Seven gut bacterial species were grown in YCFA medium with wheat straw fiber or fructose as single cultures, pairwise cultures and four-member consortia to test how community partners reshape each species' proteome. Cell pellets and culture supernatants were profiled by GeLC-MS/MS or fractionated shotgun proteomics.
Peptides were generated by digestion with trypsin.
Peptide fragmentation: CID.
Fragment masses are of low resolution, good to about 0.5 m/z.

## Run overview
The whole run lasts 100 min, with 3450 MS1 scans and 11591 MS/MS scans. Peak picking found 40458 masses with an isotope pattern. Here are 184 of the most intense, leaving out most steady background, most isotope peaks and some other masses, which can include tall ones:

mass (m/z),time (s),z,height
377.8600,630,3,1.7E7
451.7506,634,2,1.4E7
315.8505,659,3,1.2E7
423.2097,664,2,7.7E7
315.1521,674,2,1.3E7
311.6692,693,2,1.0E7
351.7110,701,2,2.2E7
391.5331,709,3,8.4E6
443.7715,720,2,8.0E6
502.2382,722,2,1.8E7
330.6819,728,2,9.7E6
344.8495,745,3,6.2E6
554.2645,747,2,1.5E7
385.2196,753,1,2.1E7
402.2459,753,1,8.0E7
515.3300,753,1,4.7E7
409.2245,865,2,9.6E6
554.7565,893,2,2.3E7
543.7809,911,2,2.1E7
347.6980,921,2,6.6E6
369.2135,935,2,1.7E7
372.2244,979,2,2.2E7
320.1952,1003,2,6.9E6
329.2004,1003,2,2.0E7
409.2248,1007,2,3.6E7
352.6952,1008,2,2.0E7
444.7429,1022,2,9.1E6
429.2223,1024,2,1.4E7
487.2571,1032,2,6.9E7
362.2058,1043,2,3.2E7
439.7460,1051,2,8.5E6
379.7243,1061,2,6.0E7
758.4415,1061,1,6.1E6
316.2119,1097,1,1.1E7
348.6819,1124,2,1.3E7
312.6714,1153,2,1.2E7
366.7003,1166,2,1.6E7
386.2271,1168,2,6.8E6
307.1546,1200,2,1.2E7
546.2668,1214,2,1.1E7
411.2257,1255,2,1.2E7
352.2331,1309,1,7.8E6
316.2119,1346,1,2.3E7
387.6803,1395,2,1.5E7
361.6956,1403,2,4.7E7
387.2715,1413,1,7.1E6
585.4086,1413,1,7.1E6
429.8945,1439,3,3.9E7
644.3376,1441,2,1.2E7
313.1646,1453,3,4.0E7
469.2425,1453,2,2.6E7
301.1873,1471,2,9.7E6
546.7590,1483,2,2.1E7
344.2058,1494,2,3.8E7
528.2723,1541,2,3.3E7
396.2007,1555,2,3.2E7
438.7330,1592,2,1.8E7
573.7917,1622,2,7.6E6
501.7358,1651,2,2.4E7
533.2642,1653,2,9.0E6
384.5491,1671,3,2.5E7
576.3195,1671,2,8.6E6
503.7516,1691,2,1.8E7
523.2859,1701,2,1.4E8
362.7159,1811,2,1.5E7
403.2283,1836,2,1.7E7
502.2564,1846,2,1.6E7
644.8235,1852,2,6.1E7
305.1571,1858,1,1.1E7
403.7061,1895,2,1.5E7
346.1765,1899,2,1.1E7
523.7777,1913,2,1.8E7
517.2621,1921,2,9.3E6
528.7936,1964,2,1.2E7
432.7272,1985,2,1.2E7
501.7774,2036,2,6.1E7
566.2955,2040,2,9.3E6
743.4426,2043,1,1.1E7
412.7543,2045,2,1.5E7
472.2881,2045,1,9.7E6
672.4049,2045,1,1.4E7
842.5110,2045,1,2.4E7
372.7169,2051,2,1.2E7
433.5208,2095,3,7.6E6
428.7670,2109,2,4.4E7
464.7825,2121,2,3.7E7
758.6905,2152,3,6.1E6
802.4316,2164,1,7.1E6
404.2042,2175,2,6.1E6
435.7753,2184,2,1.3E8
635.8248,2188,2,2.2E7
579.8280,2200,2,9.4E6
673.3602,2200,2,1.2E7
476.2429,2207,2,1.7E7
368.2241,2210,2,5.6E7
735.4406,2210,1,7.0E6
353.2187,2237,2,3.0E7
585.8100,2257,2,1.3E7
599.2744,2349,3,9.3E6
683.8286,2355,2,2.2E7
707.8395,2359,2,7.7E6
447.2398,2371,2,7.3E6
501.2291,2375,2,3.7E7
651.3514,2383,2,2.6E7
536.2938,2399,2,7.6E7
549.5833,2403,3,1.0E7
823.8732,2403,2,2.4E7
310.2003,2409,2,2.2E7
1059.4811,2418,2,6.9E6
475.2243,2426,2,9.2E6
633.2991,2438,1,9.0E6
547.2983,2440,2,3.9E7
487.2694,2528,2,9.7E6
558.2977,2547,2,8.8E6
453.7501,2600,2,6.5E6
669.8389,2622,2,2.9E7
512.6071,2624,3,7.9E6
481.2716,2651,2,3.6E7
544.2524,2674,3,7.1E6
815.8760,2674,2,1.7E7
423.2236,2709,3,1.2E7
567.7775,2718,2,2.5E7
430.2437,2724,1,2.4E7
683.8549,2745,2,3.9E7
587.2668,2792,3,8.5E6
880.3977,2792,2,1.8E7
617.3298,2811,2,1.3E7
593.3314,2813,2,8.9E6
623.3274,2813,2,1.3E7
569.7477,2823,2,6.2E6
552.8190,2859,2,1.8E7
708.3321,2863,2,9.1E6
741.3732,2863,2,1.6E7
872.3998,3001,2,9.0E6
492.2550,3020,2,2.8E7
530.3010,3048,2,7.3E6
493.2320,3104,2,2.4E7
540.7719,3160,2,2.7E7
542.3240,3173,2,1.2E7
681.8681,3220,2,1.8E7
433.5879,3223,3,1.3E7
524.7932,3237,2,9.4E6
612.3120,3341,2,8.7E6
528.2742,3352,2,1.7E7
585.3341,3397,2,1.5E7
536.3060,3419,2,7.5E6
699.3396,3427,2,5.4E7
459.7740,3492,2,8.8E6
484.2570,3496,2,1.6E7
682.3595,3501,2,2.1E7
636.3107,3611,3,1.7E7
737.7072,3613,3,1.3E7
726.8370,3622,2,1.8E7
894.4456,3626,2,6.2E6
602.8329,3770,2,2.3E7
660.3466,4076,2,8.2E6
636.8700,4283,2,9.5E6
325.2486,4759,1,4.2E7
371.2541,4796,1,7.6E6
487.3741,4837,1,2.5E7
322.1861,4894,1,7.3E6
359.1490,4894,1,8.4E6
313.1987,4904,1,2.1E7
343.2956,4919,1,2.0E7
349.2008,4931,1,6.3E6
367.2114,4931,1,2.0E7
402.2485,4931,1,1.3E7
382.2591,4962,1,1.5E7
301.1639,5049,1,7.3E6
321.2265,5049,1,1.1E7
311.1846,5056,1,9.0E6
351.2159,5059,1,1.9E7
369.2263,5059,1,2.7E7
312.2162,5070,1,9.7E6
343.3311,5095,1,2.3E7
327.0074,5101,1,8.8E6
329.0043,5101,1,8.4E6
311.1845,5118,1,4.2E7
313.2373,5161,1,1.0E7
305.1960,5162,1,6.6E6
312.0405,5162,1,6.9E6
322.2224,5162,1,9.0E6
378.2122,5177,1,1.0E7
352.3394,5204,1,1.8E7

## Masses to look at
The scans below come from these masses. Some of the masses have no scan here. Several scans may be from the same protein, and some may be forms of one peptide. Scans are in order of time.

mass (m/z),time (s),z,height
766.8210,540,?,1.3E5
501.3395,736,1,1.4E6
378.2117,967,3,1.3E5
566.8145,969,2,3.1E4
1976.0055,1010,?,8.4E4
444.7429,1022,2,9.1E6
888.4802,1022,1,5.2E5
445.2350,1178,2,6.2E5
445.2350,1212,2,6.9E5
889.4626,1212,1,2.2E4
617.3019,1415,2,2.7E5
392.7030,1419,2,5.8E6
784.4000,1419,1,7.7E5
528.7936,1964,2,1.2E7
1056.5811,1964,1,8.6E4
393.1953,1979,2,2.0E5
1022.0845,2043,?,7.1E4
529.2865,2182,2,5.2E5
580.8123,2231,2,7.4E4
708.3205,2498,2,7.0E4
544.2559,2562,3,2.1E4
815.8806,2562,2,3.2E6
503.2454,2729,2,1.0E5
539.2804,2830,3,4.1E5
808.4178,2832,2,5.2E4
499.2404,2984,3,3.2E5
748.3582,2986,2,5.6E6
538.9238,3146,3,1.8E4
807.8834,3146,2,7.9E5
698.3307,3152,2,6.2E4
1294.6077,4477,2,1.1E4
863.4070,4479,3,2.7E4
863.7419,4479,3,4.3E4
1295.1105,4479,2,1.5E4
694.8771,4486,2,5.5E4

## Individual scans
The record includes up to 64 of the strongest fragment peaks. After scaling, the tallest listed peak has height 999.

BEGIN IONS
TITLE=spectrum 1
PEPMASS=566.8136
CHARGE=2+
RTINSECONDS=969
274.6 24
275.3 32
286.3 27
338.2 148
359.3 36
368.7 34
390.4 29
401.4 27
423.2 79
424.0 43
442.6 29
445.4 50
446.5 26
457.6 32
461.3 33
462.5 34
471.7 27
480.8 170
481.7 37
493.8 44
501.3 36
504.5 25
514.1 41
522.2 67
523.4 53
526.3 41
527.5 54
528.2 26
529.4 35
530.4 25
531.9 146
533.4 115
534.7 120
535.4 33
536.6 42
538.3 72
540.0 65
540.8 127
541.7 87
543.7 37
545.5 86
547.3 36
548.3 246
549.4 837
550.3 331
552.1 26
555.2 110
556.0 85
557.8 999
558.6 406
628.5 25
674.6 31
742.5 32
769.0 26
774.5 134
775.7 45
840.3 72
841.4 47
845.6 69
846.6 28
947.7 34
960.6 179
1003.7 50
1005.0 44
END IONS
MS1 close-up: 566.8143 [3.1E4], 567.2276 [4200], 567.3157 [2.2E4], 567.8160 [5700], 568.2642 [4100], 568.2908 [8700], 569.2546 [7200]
Best candidate: ATDATVEAVKK 0.98
Marked peaks:
ion	m/z
y2	275.3
b4	359.3
y4	445.4
y9++	480.8
precursor-H2O++	557.8
y7	774.5
y7 M+1	775.7
y8	845.6
y8 M+1	846.6
y9	960.6

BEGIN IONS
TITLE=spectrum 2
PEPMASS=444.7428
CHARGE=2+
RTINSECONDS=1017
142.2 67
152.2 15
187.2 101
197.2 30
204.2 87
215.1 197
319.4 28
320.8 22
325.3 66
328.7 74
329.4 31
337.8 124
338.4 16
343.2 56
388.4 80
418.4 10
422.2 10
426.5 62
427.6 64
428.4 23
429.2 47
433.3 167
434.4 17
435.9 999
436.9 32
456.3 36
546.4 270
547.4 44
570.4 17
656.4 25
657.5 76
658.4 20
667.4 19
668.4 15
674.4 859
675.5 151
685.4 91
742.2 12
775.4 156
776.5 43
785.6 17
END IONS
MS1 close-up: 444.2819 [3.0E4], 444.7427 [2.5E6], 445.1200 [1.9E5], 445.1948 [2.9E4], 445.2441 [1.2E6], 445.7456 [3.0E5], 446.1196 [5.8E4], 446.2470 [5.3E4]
Best candidate: ITQINDGK 0.99
Marked peaks:
ion	m/z
a2 or y2-NH3	187.2
b2-H2O	197.2
y2	204.2
b2	215.1
y3	319.4
b3-H2O	325.3
y6-H2O++	328.7
y6++	337.8
b3	343.2
y7++	388.4
y4	433.3
y4 M+1	434.4
precursor-H2O++	435.9
b4	456.3
y5	546.4
y5 M+1	547.4
b5	570.4
y6-H2O	656.4
y6	674.4
y6 M+1	675.5
b6	685.4
y7	775.4
y7 M+1	776.5

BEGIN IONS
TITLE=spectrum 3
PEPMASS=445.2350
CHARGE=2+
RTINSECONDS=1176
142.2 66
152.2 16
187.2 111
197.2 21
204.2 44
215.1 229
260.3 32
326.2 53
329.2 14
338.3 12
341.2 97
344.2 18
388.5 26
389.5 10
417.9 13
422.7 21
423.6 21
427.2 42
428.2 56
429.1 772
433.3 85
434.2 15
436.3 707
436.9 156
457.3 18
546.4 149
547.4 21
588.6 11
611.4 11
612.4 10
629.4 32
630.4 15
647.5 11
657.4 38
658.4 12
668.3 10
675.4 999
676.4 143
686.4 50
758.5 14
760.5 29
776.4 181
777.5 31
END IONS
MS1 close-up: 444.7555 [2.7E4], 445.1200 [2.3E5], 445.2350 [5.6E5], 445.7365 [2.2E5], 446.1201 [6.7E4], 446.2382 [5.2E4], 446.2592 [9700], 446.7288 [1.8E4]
Relative to scan 2, this peptide measures about 0.98 Da heavier. Shared peaks include scan 2's b2, y2, y4 and y5.
Best candidate: ITQ[Deamidated]INDGK 0.99
Marked peaks:
ion	m/z
a2	187.2
b2-H2O	197.2
y2	204.2
b2	215.1
b3-H2O	326.2
y4	433.3
y4 M+1	434.2
precursor-H2O++	436.3
b4	457.3
y5	546.4
y5 M+1	547.4
y6-H2O	657.4
y6-H2O M+1	658.4
y6	675.4
y6 M+1	676.4
b6	686.4
y7	776.4
y7 M+1	777.5

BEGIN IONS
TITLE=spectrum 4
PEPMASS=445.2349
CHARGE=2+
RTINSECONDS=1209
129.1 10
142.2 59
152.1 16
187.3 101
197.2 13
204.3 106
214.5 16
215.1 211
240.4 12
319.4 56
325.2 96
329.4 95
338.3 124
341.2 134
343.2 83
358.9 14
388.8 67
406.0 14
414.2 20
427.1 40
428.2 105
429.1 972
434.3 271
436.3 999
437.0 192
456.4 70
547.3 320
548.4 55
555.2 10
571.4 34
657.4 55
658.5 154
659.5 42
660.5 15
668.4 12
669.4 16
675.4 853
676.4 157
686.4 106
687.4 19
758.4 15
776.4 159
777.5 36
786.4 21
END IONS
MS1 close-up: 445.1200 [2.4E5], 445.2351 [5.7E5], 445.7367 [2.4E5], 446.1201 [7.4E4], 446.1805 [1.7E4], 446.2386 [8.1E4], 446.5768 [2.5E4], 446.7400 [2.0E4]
The same precursor as scan 3. A modification may sit on another residue here, which would move the fragments between the two sites. Recurring here: scan 3's b2, b6, y2, y6 and y7.
Best candidate: ITQIN[Deamidated]DGK 0.99
Marked peaks:
ion	m/z
a2 or y2-NH3	187.3
y2	204.3
b2	215.1
y3	319.4
b3-H2O	325.2
y6-H2O++	329.4
y6++	338.3
b3	343.2
y7++	388.8
y4	434.3
precursor-H2O++	436.3
b4	456.4
y5	547.3
y5 M+1	548.4
b5	571.4
y6-H2O	657.4
y6-NH3 or a6	658.5
y6	675.4
y6 M+1	676.4
b6	686.4
b6 M+1	687.4
y7	776.4
y7 M+1	777.5

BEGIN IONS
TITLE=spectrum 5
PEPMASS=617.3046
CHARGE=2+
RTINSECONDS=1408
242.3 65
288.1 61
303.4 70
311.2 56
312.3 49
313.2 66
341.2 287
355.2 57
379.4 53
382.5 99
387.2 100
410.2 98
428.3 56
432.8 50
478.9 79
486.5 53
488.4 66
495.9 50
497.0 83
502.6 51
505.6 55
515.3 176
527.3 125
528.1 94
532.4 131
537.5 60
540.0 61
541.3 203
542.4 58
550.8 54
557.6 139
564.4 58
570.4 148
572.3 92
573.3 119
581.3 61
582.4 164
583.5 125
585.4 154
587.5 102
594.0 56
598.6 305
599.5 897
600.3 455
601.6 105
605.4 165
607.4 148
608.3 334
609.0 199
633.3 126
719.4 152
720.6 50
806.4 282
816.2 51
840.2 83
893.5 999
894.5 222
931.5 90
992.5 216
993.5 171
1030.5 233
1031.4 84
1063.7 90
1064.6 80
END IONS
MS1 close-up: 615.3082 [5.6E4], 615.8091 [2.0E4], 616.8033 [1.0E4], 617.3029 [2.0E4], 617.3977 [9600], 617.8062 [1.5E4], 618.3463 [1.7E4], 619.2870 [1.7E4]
Best candidate: VAAVSSGDDEVGK 0.99
Marked peaks:
ion	m/z
b3	242.3
y3	303.4
a4	313.2
b4	341.2
b5	428.3
y10++	497.0
b6	515.3
y11++	532.4
b7	572.3
precursor-H2O++	608.3
y7	719.4
y8	806.4
y9	893.5
y9 M+1	894.5
b10	931.5
y10	992.5
y10 M+1	993.5
b11	1030.5
b11 M+1	1031.4
y11	1063.7

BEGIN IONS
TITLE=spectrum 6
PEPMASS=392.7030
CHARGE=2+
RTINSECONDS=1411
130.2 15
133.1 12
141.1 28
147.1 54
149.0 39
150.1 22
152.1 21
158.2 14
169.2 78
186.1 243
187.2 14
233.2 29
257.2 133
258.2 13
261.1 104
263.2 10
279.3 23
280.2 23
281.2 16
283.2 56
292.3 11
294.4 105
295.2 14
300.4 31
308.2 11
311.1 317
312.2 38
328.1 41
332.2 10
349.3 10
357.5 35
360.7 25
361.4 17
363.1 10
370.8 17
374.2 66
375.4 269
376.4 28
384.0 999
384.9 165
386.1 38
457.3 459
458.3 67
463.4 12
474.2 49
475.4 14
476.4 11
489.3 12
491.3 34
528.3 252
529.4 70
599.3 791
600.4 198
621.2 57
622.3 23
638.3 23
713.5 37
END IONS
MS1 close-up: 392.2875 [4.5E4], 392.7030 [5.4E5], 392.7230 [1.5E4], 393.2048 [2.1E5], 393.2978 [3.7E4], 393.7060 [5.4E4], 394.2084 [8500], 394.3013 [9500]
Best candidate: ANAAYFK 0.99
Marked peaks:
ion	m/z
y1	147.1
b2-NH3	169.2
b2	186.1
b3	257.2
y2	294.4
b4-NH3	311.1
b4	328.1
precursor-H2O++	384.0
y3	457.3
y3 M+1	458.3
b5-NH3	474.2
b5-NH3 M+1	475.4
b5	491.3
y4	528.3
y4 M+1	529.4
y5	599.3
y5 M+1	600.4
b6-NH3	621.2
b6-NH3 M+1	622.3
b6	638.3
y6	713.5

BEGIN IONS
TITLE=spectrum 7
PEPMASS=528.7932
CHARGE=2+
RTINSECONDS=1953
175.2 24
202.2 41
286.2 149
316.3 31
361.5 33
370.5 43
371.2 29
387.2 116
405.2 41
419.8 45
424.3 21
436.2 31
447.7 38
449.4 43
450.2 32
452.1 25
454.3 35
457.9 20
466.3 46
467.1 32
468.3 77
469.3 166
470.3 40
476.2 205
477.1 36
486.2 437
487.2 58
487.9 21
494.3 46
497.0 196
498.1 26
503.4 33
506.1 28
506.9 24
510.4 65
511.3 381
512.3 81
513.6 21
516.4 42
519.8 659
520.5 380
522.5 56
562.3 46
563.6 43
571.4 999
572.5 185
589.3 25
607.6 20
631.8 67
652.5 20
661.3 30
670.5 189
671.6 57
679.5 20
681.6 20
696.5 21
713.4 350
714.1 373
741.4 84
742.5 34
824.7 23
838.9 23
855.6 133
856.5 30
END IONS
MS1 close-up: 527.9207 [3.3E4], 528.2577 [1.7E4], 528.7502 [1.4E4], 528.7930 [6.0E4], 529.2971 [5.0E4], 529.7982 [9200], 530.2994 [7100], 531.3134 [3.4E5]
Best candidate: NSNAVPISVR 0.99
Marked peaks:
ion	m/z
y1	175.2
b2	202.2
y5++	286.2
b3	316.3
b4	387.2
b5-H2O	468.3
b5-NH3	469.3
b5-NH3 M+1	470.3
b5	486.2
b5 M+1	487.2
precursor-H2O++	519.8
y5	571.4
y5 M+1	572.5
y6-H2O	652.5
y6	670.5
y6 M+1	671.6
b7	696.5
y7	741.4
y7 M+1	742.5
y8	855.6
y8 M+1	856.5

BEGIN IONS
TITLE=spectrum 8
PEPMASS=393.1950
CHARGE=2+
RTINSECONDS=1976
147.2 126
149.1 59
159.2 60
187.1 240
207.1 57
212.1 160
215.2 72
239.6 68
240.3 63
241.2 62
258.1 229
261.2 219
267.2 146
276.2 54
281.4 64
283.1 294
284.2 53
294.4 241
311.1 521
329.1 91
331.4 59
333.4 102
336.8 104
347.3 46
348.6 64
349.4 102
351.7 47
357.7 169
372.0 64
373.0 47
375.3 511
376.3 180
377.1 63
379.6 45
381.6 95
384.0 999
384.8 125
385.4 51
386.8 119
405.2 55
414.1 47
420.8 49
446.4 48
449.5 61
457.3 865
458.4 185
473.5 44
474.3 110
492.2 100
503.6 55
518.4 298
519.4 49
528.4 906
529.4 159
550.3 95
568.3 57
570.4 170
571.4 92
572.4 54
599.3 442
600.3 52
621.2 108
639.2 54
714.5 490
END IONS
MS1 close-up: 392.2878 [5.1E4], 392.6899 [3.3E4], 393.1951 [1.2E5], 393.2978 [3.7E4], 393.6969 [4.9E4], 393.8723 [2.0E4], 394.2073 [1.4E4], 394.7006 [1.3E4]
Compared with scan 6, this peptide measures about 0.98 Da heavier. The peaks in common include scan 6's y1, y2, y3, y4 and y5.
Best candidate: AN[Deamidated]AAYFK 0.99
Marked peaks:
ion	m/z
y1	147.2
a2	159.2
b2	187.1
b3-H2O	240.3
b3	258.1
y2-H2O	276.2
y2	294.4
b4-H2O	311.1
b4	329.1
y6++	357.7
precursor-H2O++	384.0
y3	457.3
y3 M+1	458.4
b5-H2O	474.3
b5	492.2
y4	528.4
y4 M+1	529.4
y5	599.3
y5 M+1	600.3
b6-H2O	621.2
y6	714.5

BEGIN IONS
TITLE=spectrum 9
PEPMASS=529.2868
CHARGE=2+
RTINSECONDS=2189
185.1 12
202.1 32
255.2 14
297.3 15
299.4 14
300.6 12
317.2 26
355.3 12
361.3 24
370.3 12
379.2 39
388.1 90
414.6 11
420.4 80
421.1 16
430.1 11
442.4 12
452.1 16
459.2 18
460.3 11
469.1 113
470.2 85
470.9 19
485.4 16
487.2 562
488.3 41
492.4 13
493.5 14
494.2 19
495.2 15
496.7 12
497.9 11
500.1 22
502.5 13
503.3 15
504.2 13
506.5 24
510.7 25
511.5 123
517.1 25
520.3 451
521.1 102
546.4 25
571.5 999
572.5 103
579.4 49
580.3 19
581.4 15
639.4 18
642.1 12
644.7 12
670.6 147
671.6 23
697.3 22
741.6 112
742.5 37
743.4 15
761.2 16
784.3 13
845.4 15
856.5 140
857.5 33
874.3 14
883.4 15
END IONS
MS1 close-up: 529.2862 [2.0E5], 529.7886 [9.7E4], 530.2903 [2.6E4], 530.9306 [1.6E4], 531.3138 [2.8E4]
Against scan 7, the neutral mass is about 0.99 Da heavier. The peaks in common include scan 7's b2, y5, y6 and y7.
Best candidate: NSN[Deamidated]AVPISVR 0.98
Marked peaks:
ion	m/z
b2	202.1
b3	317.2
y3	361.3
b4	388.1
b5-H2O	469.1
b5	487.2
b5 M+1	488.3
precursor-H2O++	520.3
y5	571.5
y5 M+1	572.5
y6	670.6
y6 M+1	671.6
b7	697.3
y7	741.6
y7 M+1	742.5
y8	856.5
y8 M+1	857.5

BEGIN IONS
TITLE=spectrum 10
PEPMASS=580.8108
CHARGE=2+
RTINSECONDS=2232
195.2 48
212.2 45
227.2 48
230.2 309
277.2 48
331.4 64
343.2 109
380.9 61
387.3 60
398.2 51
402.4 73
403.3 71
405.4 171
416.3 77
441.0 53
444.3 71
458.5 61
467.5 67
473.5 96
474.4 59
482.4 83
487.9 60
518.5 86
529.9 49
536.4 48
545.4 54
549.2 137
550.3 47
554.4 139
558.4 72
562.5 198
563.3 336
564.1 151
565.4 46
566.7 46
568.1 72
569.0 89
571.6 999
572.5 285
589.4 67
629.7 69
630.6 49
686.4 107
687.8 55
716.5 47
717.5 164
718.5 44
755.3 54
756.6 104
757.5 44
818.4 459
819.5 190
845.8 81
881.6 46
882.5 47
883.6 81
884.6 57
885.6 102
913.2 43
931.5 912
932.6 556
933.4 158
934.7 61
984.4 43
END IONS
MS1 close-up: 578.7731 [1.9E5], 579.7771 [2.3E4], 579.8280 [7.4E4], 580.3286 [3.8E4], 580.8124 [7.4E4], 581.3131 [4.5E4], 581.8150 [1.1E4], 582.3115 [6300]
Best candidate: TQITQALEEK 0.99
Marked peaks:
ion	m/z
b2-H2O	212.2
b2	230.2
b3	343.2
y3-H2O	387.3
y3	405.4
a4	416.3
b4	444.3
y4	518.5
b5-H2O	554.4
precursor-H2O++	571.6
y5	589.4
y6	717.5
y6 M+1	718.5
b7	756.6
b7 M+1	757.5
y7	818.4
y7 M+1	819.5
b8	885.6
y8	931.5
y8 M+1	932.6

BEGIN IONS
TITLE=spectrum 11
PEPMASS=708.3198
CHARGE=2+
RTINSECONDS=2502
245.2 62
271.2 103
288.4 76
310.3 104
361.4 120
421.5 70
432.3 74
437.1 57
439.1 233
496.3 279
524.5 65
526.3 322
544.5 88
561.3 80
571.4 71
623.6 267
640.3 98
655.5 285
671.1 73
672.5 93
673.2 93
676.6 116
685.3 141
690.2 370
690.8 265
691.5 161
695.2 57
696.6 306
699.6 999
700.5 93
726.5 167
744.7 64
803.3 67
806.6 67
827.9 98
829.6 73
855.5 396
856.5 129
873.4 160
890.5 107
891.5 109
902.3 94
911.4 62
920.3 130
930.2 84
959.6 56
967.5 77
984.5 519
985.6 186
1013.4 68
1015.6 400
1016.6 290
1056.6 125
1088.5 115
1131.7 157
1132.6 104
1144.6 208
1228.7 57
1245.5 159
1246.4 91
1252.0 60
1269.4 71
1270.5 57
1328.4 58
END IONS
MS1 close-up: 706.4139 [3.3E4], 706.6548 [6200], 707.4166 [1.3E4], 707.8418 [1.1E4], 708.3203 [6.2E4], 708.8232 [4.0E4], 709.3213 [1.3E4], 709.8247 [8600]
Best candidate: VANFEEAESEYK 0.99
Marked peaks:
ion	m/z
y2	310.3
b4	432.3
y3	439.1
y4	526.3
b5	561.3
y10++	623.6
y5	655.5
b6-H2O	672.5
b6	690.2
precursor-H2O++	699.6
y6	726.5
y7	855.5
y7 M+1	856.5
b8-NH3	873.4
b8	890.5
b9-H2O	959.6
y8-NH3	967.5
y8	984.5
y8 M+1	985.6
b10-H2O	1088.5
y9	1131.7
y9 M+1	1132.6
y10-NH3	1228.7
y10	1245.5
y10 M+1	1246.4
b11	1269.4
b11 M+1	1270.5

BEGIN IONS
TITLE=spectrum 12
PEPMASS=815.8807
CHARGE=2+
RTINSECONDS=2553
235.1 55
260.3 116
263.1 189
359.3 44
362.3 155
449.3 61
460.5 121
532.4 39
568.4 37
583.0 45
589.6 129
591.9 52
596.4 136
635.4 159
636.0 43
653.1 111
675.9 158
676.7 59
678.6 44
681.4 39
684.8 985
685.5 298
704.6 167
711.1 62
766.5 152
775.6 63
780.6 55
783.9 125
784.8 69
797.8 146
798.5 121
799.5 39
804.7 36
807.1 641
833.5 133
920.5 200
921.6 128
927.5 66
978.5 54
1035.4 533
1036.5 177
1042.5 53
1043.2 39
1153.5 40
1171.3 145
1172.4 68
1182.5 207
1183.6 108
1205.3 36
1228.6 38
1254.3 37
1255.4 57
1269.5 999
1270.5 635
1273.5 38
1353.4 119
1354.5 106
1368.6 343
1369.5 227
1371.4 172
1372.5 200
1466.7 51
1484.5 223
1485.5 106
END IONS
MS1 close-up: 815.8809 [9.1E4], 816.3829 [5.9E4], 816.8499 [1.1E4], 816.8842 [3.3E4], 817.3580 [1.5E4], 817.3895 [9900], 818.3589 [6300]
Best candidate: VYVSM[Oxidation]DSEDETVLK 0.99
Marked peaks:
ion	m/z
a2	235.1
y2	260.3
b2	263.1
y3	359.3
b3	362.3
b4	449.3
y4	460.5
a5	568.4
y5	589.6
y10++	591.9
b5	596.4
y11++	635.4
y12-H2O++	675.9
y12++	684.8
y6	704.6
b6	711.1
y13++	766.5
b7	798.5
b7 M+1	799.5
precursor-H2O++	807.1
y7	833.5
y8	920.5
y8 M+1	921.6
b8	927.5
y9	1035.4
y9 M+1	1036.5
b9	1042.5
b10-H2O	1153.5
b10	1171.3
b10 M+1	1172.4
y10	1182.5
y10 M+1	1183.6
b11-H2O	1254.3
y11	1269.5
y11 M+1	1270.5
b12-H2O	1353.4
b12-H2O M+1	1354.5
y12	1368.6
y12 M+1	1369.5
b12	1371.4
b13-H2O	1466.7
b13	1484.5
b13 M+1	1485.5

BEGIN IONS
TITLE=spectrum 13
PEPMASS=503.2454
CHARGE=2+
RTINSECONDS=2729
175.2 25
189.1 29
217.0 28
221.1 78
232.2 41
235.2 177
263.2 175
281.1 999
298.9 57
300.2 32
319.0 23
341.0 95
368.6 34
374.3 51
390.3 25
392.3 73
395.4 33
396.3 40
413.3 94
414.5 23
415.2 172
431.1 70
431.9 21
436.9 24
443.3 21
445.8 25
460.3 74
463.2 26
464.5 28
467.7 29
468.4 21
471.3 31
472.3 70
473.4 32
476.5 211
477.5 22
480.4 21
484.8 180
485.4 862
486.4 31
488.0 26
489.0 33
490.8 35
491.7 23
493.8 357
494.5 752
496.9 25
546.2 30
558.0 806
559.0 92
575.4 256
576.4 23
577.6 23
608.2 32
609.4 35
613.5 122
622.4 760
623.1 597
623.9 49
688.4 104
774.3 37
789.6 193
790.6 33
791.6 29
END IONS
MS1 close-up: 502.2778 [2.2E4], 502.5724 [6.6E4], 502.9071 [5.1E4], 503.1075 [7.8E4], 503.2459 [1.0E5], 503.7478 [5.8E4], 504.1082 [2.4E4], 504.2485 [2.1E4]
Best candidate: DTTLDDLGR 0.99
Marked peaks:
ion	m/z
y1	175.2
a2	189.1
y2	232.2
b3-H2O	300.2
b4-H2O	413.3
y4	460.3
precursor-H2O++	494.5
b5	546.2
y5	575.4
y5 M+1	576.4
y6	688.4
b7	774.3
y7	789.6
y7 M+1	790.6

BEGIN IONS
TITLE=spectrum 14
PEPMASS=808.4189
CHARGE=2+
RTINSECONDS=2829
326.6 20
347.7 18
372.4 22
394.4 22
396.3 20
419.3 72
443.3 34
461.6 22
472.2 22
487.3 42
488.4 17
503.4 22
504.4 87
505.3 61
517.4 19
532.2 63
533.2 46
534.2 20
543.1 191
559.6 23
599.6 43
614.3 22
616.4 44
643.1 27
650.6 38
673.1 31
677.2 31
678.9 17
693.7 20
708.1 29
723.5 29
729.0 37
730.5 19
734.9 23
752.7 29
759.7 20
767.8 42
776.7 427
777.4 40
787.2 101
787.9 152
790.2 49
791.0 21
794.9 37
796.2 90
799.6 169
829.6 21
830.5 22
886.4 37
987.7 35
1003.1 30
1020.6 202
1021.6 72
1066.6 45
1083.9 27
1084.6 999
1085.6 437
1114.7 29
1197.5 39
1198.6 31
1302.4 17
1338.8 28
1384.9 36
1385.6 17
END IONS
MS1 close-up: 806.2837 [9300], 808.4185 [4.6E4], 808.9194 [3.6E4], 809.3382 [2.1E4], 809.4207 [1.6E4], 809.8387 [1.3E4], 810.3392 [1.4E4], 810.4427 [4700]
Best candidate: AAEFIPTVHM[Oxidation]SLAGR 0.99
Marked peaks:
ion	m/z
y7++	394.4
b4	419.3
y5	503.4
a5	504.4
b5	532.2
y10++	543.1
y7	787.2
precursor-H2O++	799.6
b8	829.6
y8	886.4
y9	987.7
y10-H2O	1066.6
y10	1084.6
y10 M+1	1085.6
y11	1197.5
y11 M+1	1198.6

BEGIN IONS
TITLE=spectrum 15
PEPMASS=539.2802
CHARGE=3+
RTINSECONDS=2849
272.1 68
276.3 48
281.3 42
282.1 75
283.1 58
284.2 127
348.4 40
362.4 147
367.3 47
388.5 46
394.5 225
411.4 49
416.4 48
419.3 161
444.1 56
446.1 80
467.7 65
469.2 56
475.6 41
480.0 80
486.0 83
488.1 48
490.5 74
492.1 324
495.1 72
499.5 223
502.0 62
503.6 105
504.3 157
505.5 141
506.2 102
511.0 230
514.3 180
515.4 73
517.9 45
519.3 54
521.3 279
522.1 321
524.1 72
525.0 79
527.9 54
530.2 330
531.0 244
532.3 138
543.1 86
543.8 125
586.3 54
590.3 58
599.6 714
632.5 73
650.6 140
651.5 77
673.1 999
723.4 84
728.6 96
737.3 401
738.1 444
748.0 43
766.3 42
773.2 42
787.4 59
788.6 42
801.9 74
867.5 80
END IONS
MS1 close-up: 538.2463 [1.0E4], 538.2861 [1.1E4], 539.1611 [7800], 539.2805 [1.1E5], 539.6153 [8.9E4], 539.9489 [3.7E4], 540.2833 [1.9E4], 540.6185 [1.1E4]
Same neutral mass as scan 14, in a different charge state and at about the same time. Shared peaks include scan 14's b4, b5, y5, y7, y7++ and y10++.
Best candidate: AAEFIPTVHM[Oxidation]SLAGR 0.99
Marked peaks:
ion	m/z
y7++	394.5
y4	416.4
b4	419.3
y8++	444.1
y13+++	492.1
y5	503.6
b5-H2O	514.3
b5-H2O M+1	515.4
b5	532.3
y10++	543.1
y11++	599.6
y6-H2O	632.5
y6	650.6
y6 M+1	651.5
y12++	673.1
y13-H2O++	728.6
y13++	737.3
y14++	773.2
y7	787.4

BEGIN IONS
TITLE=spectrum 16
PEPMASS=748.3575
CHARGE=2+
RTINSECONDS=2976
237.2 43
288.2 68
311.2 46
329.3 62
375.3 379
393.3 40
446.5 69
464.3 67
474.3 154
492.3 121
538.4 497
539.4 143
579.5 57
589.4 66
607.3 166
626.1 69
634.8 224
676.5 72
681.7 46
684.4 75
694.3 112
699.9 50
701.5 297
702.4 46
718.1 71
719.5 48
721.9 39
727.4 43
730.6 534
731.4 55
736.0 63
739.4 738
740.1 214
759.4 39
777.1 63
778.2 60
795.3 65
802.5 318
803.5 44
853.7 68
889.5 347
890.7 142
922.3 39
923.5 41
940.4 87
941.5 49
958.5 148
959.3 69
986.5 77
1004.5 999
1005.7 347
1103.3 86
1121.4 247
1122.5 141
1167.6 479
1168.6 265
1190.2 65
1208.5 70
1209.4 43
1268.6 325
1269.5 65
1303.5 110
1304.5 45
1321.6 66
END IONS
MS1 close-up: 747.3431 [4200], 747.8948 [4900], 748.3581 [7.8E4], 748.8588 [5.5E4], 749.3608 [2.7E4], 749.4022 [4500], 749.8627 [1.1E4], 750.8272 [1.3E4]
Best candidate: AGVTYDSTYYSLR 0.99
Marked peaks:
ion	m/z
y2	288.2
b4-H2O	311.2
b4	329.3
y3	375.3
a5	464.3
b5-H2O	474.3
b5	492.3
y4	538.4
y4 M+1	539.4
b6-H2O	589.4
b6	607.3
y10++	634.8
b7	694.3
y5	701.5
y5 M+1	702.4
precursor-H2O++	739.4
b8	795.3
y6	802.5
y6 M+1	803.5
y7	889.5
b9-H2O	940.4
b9-H2O M+1	941.5
b9	958.5
y8-H2O	986.5
y8	1004.5
y8 M+1	1005.7
b10	1121.4
b10 M+1	1122.5
y9	1167.6
y9 M+1	1168.6
b11	1208.5
b11 M+1	1209.4
y10	1268.6
y10 M+1	1269.5
b12	1321.6

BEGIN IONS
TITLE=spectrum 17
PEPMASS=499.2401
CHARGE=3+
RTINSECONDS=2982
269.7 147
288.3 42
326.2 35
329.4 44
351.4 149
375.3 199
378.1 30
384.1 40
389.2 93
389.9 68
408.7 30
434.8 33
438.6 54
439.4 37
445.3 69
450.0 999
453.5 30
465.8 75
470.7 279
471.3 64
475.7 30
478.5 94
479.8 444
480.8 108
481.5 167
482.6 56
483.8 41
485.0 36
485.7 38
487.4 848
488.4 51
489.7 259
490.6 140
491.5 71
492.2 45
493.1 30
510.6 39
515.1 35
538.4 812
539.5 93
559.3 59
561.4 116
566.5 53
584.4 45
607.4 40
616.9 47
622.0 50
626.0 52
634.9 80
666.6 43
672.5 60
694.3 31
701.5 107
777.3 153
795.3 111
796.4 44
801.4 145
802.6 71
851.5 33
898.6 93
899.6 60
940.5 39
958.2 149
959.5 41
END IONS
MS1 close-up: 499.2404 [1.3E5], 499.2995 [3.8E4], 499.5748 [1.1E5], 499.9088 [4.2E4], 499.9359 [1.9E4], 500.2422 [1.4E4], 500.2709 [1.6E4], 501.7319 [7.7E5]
The same neutral mass as scan 16, in a different charge state and at about the same time. The peaks in common include scan 16's b4, b6, b7, y2, y3, y4, y5 and y10++.
Best candidate: AGVTYDSTYYSLR 0.99
Marked peaks:
ion	m/z
y4++	269.7
y2	288.3
b4	329.4
y5++	351.4
y3	375.3
b8-H2O++	389.2
y7++	445.3
b9-H2O++	470.7
b9++	479.8
y4	538.4
y4 M+1	539.5
b10++	561.4
y9++	584.4
b6	607.4
y10++	634.9
b7	694.3
y5	701.5
b9-H2O	940.5

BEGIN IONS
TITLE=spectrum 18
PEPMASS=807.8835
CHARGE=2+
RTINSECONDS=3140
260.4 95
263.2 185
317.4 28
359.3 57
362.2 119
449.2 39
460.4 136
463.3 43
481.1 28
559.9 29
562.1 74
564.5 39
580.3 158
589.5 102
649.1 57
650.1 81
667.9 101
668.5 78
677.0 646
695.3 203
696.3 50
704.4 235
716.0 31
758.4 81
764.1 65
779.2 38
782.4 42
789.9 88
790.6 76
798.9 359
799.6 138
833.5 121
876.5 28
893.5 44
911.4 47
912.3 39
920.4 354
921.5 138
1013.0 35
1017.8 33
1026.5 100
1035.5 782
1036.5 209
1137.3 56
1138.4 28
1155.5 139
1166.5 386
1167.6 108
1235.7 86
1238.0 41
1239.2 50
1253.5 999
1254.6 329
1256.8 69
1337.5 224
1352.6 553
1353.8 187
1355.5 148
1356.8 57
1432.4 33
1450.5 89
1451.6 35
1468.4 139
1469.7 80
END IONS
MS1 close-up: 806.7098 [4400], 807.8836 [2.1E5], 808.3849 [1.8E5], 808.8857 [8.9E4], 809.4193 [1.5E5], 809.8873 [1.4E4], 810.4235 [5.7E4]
Relative to scan 12, this peptide measures about 15.99 Da lighter. Shared peaks include that scan's y2, y3, y4, y5, y6, y7, y8 and y9. Moved by the same mass: that scan's b5 to 580.3, b6 to 695.3, b7 to 782.4, b8 to 911.4, b9 to 1026.5.
Best candidate: VYVSMDSEDETVLK 0.99
Marked peaks:
ion	m/z
y2	260.4
b2	263.2
y3	359.3
b3	362.2
b4	449.2
y4	460.4
b5	580.3
y5	589.5
y12-H2O++	667.9
y12++	677.0
b6	695.3
b6 M+1	696.3
y6	704.4
y13++	758.4
b7	782.4
precursor-H2O++	798.9
y7	833.5
b8-H2O	893.5
b8	911.4
y8	920.4
y8 M+1	921.5
b9	1026.5
y9	1035.5
y9 M+1	1036.5
b10-H2O	1137.3
b10-H2O M+1	1138.4
b10	1155.5
y10	1166.5
y10 M+1	1167.6
y11	1253.5
y11 M+1	1254.6
b12-H2O	1337.5
y12	1352.6
y12 M+1	1353.8
b12	1355.5

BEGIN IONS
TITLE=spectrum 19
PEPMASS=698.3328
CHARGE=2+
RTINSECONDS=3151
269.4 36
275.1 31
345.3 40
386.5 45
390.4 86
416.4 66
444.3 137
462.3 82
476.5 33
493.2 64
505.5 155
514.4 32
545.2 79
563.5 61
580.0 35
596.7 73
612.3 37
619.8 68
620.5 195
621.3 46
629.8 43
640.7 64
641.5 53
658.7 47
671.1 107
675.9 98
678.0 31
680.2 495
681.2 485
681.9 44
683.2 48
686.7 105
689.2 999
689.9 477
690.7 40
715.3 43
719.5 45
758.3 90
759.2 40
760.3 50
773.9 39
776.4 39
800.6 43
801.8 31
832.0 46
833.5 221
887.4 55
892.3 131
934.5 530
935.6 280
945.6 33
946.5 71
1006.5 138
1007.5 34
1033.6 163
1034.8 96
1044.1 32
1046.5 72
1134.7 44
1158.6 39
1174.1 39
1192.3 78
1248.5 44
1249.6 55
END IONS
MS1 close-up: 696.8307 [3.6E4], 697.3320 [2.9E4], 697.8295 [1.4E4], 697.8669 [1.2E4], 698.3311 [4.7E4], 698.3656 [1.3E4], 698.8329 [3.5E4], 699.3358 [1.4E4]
Best candidate: FGGTVTNVDDWGK 0.99
Marked peaks:
ion	m/z
b4-H2O	345.3
y3	390.4
b5-H2O	444.3
b5	462.3
y4	505.5
b6	563.5
y5	620.5
y5 M+1	621.3
precursor-H2O++	689.2
y6	719.5
b8-H2O	758.3
b8-H2O M+1	759.2
b8	776.4
y7	833.5
y8	934.5
y8 M+1	935.6
b10	1006.5
b10 M+1	1007.5
y9	1033.6
y9 M+1	1034.8
y10	1134.7
b12	1249.6

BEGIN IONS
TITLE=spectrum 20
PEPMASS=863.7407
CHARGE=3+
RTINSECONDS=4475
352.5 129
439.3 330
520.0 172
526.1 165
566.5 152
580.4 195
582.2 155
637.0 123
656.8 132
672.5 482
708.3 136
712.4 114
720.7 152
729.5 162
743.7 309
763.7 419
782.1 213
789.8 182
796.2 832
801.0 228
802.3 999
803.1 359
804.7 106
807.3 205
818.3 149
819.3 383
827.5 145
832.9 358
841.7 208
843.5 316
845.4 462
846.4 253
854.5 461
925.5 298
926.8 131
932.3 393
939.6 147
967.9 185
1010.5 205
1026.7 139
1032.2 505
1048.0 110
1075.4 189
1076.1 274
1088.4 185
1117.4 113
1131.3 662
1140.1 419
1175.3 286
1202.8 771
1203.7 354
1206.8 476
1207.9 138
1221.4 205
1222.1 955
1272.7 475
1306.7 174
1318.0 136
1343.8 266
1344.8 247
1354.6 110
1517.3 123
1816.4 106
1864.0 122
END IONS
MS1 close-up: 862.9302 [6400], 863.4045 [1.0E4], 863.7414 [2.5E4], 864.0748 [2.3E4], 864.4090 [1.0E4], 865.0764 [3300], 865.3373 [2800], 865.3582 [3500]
Best candidate: ALPEGTEQVTFVANFEEAESEYK via the M+1 peak 0.85
Marked peaks:
ion	m/z
y3	439.3
y9++	566.5
b12++	637.0
b13++	672.5
y12++ or y6-H2O	708.3
b14++	729.5
y13++	782.1
b9	925.5
b17++	932.3
b18++	967.9
y17++	1010.5
b10	1026.7
b19++	1032.2
b20++	1075.4
b21-H2O++ or y9	1131.3
b21++	1140.1
y21++	1202.8
b12	1272.7
b13	1343.8
b13 M+1	1344.8

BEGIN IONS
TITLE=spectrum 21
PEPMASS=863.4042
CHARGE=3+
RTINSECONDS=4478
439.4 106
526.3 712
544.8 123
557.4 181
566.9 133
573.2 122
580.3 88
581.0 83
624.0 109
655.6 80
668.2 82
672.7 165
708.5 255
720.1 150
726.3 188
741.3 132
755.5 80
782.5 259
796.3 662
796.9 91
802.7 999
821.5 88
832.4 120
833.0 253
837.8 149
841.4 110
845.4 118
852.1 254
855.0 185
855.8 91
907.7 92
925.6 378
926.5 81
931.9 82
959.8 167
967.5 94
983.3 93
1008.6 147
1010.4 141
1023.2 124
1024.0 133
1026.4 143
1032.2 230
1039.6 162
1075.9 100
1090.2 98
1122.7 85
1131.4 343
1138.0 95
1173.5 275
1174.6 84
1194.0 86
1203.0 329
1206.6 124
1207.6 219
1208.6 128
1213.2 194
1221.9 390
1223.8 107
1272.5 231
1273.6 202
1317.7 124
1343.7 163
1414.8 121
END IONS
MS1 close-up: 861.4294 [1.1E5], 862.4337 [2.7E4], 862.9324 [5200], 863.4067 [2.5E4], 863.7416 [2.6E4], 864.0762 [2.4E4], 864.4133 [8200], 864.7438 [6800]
Compared with scan 11, the neutral mass is about 1172.57 Da heavier. Shared peaks include scan 11's y4, y6 and y9.
Best candidate: ALPEGTEQVTFVANFEEAESEYK 0.99
Marked peaks:
ion	m/z
y4	526.3
y12++	708.5
y6	726.3
b15++	802.7
y14++	832.4
b9	925.6
b9 M+1	926.5
b17++	931.9
b18++	967.5
y17++	1010.4
b10	1026.4
b19++	1032.2
y9	1131.4
b11	1173.5
b11 M+1	1174.6
y21++	1203.0
b22++	1221.9
b12	1272.5
b12 M+1	1273.6
b13	1343.7

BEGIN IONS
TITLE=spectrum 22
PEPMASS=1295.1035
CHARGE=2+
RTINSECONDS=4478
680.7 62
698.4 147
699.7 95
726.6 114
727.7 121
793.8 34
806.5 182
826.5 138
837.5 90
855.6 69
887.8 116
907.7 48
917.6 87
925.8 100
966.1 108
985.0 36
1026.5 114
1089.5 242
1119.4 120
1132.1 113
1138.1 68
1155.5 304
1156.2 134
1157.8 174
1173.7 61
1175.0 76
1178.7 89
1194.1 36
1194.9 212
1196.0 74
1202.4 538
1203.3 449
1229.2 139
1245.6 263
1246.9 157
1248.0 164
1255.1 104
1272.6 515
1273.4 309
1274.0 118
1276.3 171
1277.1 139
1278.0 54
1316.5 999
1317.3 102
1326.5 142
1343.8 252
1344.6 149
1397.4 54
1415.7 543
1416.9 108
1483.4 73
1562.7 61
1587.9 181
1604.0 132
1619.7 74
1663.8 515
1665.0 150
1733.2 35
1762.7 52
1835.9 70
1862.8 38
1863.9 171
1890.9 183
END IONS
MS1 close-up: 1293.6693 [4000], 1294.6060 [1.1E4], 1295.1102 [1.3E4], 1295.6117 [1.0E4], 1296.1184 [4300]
Best candidate: ALPEGTEQVTFVANFEEAESEYK via the M+1 peak 0.99
Marked peaks:
ion	m/z
b7	698.4
b8	826.5
y7	855.6
b10	1026.5
y19++	1089.5
b11	1173.7
y21++	1202.4
y10	1245.6
b12	1272.6
y11	1316.5
b13	1343.8
b13 M+1	1344.6
y12	1415.7
y12 M+1	1416.9
y13	1562.7
y14	1663.8
y16	1890.9

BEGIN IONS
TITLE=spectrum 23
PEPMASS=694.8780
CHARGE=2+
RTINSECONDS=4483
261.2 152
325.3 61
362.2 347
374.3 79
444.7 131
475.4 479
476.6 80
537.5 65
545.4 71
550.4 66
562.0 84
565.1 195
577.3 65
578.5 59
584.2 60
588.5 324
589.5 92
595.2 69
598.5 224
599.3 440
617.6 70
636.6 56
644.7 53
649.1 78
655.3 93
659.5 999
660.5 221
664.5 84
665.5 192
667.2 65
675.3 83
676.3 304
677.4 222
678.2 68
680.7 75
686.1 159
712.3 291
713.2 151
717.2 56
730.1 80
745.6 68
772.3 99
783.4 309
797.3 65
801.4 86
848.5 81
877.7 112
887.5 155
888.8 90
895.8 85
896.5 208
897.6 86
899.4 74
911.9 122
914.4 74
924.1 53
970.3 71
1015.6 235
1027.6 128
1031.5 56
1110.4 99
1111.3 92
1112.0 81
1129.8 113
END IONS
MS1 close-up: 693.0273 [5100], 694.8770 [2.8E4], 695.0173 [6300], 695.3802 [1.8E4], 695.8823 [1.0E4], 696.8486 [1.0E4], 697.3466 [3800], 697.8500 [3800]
Best candidate: EMLQDIAILTGGK 0.99
Marked peaks:
ion	m/z
b2 or y3	261.2
y4	362.2
b3	374.3
y5	475.4
y5 M+1	476.6
y11++	565.1
y6	588.5
y6 M+1	589.5
b5-H2O	599.3
y7	659.5
y7 M+1	660.5
precursor-H2O++	686.1
b6-H2O	712.3
b6-H2O M+1	713.2
b7-H2O	783.4
b7	801.4
y9	887.5
b8-H2O	896.5
b8-H2O M+1	897.6
y10	1015.6
b9	1027.6

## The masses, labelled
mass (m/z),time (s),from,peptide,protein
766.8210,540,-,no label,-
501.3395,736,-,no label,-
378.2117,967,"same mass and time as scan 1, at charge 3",ATDATVEAVKK,groEL
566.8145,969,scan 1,ATDATVEAVKK,groEL
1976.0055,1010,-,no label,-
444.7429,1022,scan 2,ITQINDGK,Fibro-slime domain-containing protein/pilin isopeptide linkage domain-containing protein (A0A1M5Z3J3)
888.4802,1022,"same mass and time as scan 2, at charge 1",ITQINDGK,Fibro-slime domain-containing protein/pilin isopeptide linkage domain-containing protein (A0A1M5Z3J3)
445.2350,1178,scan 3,ITQ[Deamidated]INDGK,Fibro-slime domain-containing protein/pilin isopeptide linkage domain-containing protein (A0A1M5Z3J3)
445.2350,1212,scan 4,ITQIN[Deamidated]DGK,Fibro-slime domain-containing protein/pilin isopeptide linkage domain-containing protein (A0A1M5Z3J3)
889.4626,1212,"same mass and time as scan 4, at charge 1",ITQIN[Deamidated]DGK,Fibro-slime domain-containing protein/pilin isopeptide linkage domain-containing protein (A0A1M5Z3J3)
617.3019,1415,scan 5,VAAVSSGDDEVGK,groEL
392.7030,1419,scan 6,ANAAYFK,Fibro-slime domain-containing protein/pilin isopeptide linkage domain-containing protein (A0A1M5Z3J3)
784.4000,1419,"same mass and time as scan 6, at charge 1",ANAAYFK,Fibro-slime domain-containing protein/pilin isopeptide linkage domain-containing protein (A0A1M5Z3J3)
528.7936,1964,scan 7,NSNAVPISVR,Fibro-slime domain-containing protein/pilin isopeptide linkage domain-containing protein (A0A1M5Z3J3)
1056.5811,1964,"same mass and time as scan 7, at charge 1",NSNAVPISVR,Fibro-slime domain-containing protein/pilin isopeptide linkage domain-containing protein (A0A1M5Z3J3)
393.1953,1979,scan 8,AN[Deamidated]AAYFK,Fibro-slime domain-containing protein/pilin isopeptide linkage domain-containing protein (A0A1M5Z3J3)
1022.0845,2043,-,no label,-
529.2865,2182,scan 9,NSN[Deamidated]AVPISVR,Fibro-slime domain-containing protein/pilin isopeptide linkage domain-containing protein (A0A1M5Z3J3)
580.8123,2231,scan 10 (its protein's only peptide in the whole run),TQITQALEEK,threonine ammonia-lyase (A0A1M5TAJ0) (rests on one peptide)
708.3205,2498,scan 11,VANFEEAESEYK,Fibro-slime domain-containing protein/pilin isopeptide linkage domain-containing protein (A0A1M5Z3J3)
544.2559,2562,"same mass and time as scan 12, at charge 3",VYVSM[Oxidation]DSEDETVLK,Fibro-slime domain-containing protein/pilin isopeptide linkage domain-containing protein (A0A1M5Z3J3)
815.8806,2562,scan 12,VYVSM[Oxidation]DSEDETVLK,Fibro-slime domain-containing protein/pilin isopeptide linkage domain-containing protein (A0A1M5Z3J3)
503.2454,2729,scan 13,DTTLDDLGR,groEL
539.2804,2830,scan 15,AAEFIPTVHM[Oxidation]SLAGR,Fibro-slime domain-containing protein/pilin isopeptide linkage domain-containing protein (A0A1M5Z3J3)
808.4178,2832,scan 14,AAEFIPTVHM[Oxidation]SLAGR,Fibro-slime domain-containing protein/pilin isopeptide linkage domain-containing protein (A0A1M5Z3J3)
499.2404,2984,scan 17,AGVTYDSTYYSLR,Fibro-slime domain-containing protein/pilin isopeptide linkage domain-containing protein (A0A1M5Z3J3)
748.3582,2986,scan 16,AGVTYDSTYYSLR,Fibro-slime domain-containing protein/pilin isopeptide linkage domain-containing protein (A0A1M5Z3J3)
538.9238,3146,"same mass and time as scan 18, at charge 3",VYVSMDSEDETVLK,Fibro-slime domain-containing protein/pilin isopeptide linkage domain-containing protein (A0A1M5Z3J3)
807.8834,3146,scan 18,VYVSMDSEDETVLK,Fibro-slime domain-containing protein/pilin isopeptide linkage domain-containing protein (A0A1M5Z3J3)
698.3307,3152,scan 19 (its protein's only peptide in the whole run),FGGTVTNVDDWGK,rpsF (rests on one peptide)
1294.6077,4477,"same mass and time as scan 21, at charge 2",ALPEGTEQVTFVANFEEAESEYK,Fibro-slime domain-containing protein/pilin isopeptide linkage domain-containing protein (A0A1M5Z3J3)
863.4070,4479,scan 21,ALPEGTEQVTFVANFEEAESEYK,Fibro-slime domain-containing protein/pilin isopeptide linkage domain-containing protein (A0A1M5Z3J3)
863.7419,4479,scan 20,ALPEGTEQVTFVANFEEAESEYK via the M+1 peak,Fibro-slime domain-containing protein/pilin isopeptide linkage domain-containing protein (A0A1M5Z3J3)
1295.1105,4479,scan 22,ALPEGTEQVTFVANFEEAESEYK via the M+1 peak,Fibro-slime domain-containing protein/pilin isopeptide linkage domain-containing protein (A0A1M5Z3J3)
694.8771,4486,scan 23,EMLQDIAILTGGK,groEL

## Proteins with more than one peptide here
- Scans 1, 5, 13 and 23: 4 peptides of Chaperonin GroEL (groEL, A0A1M5YVS5, Butyrivibrio fibrisolvens). These scans cover residues 122-132, 146-158, 285-297 and 309-317 of its 538 residues.
- Scans 2, 3, 4, 6, 7, 8, 9, 11, 12, 14, 15, 16, 17, 18, 20, 21 and 22: 8 peptides of Fibro-slime domain-containing protein/pilin isopeptide linkage domain-containing protein (SAMN02745229_01975, A0A1M5Z3J3, Butyrivibrio fibrisolvens). These scans cover residues 251-288 and 342-393 of its 883 residues.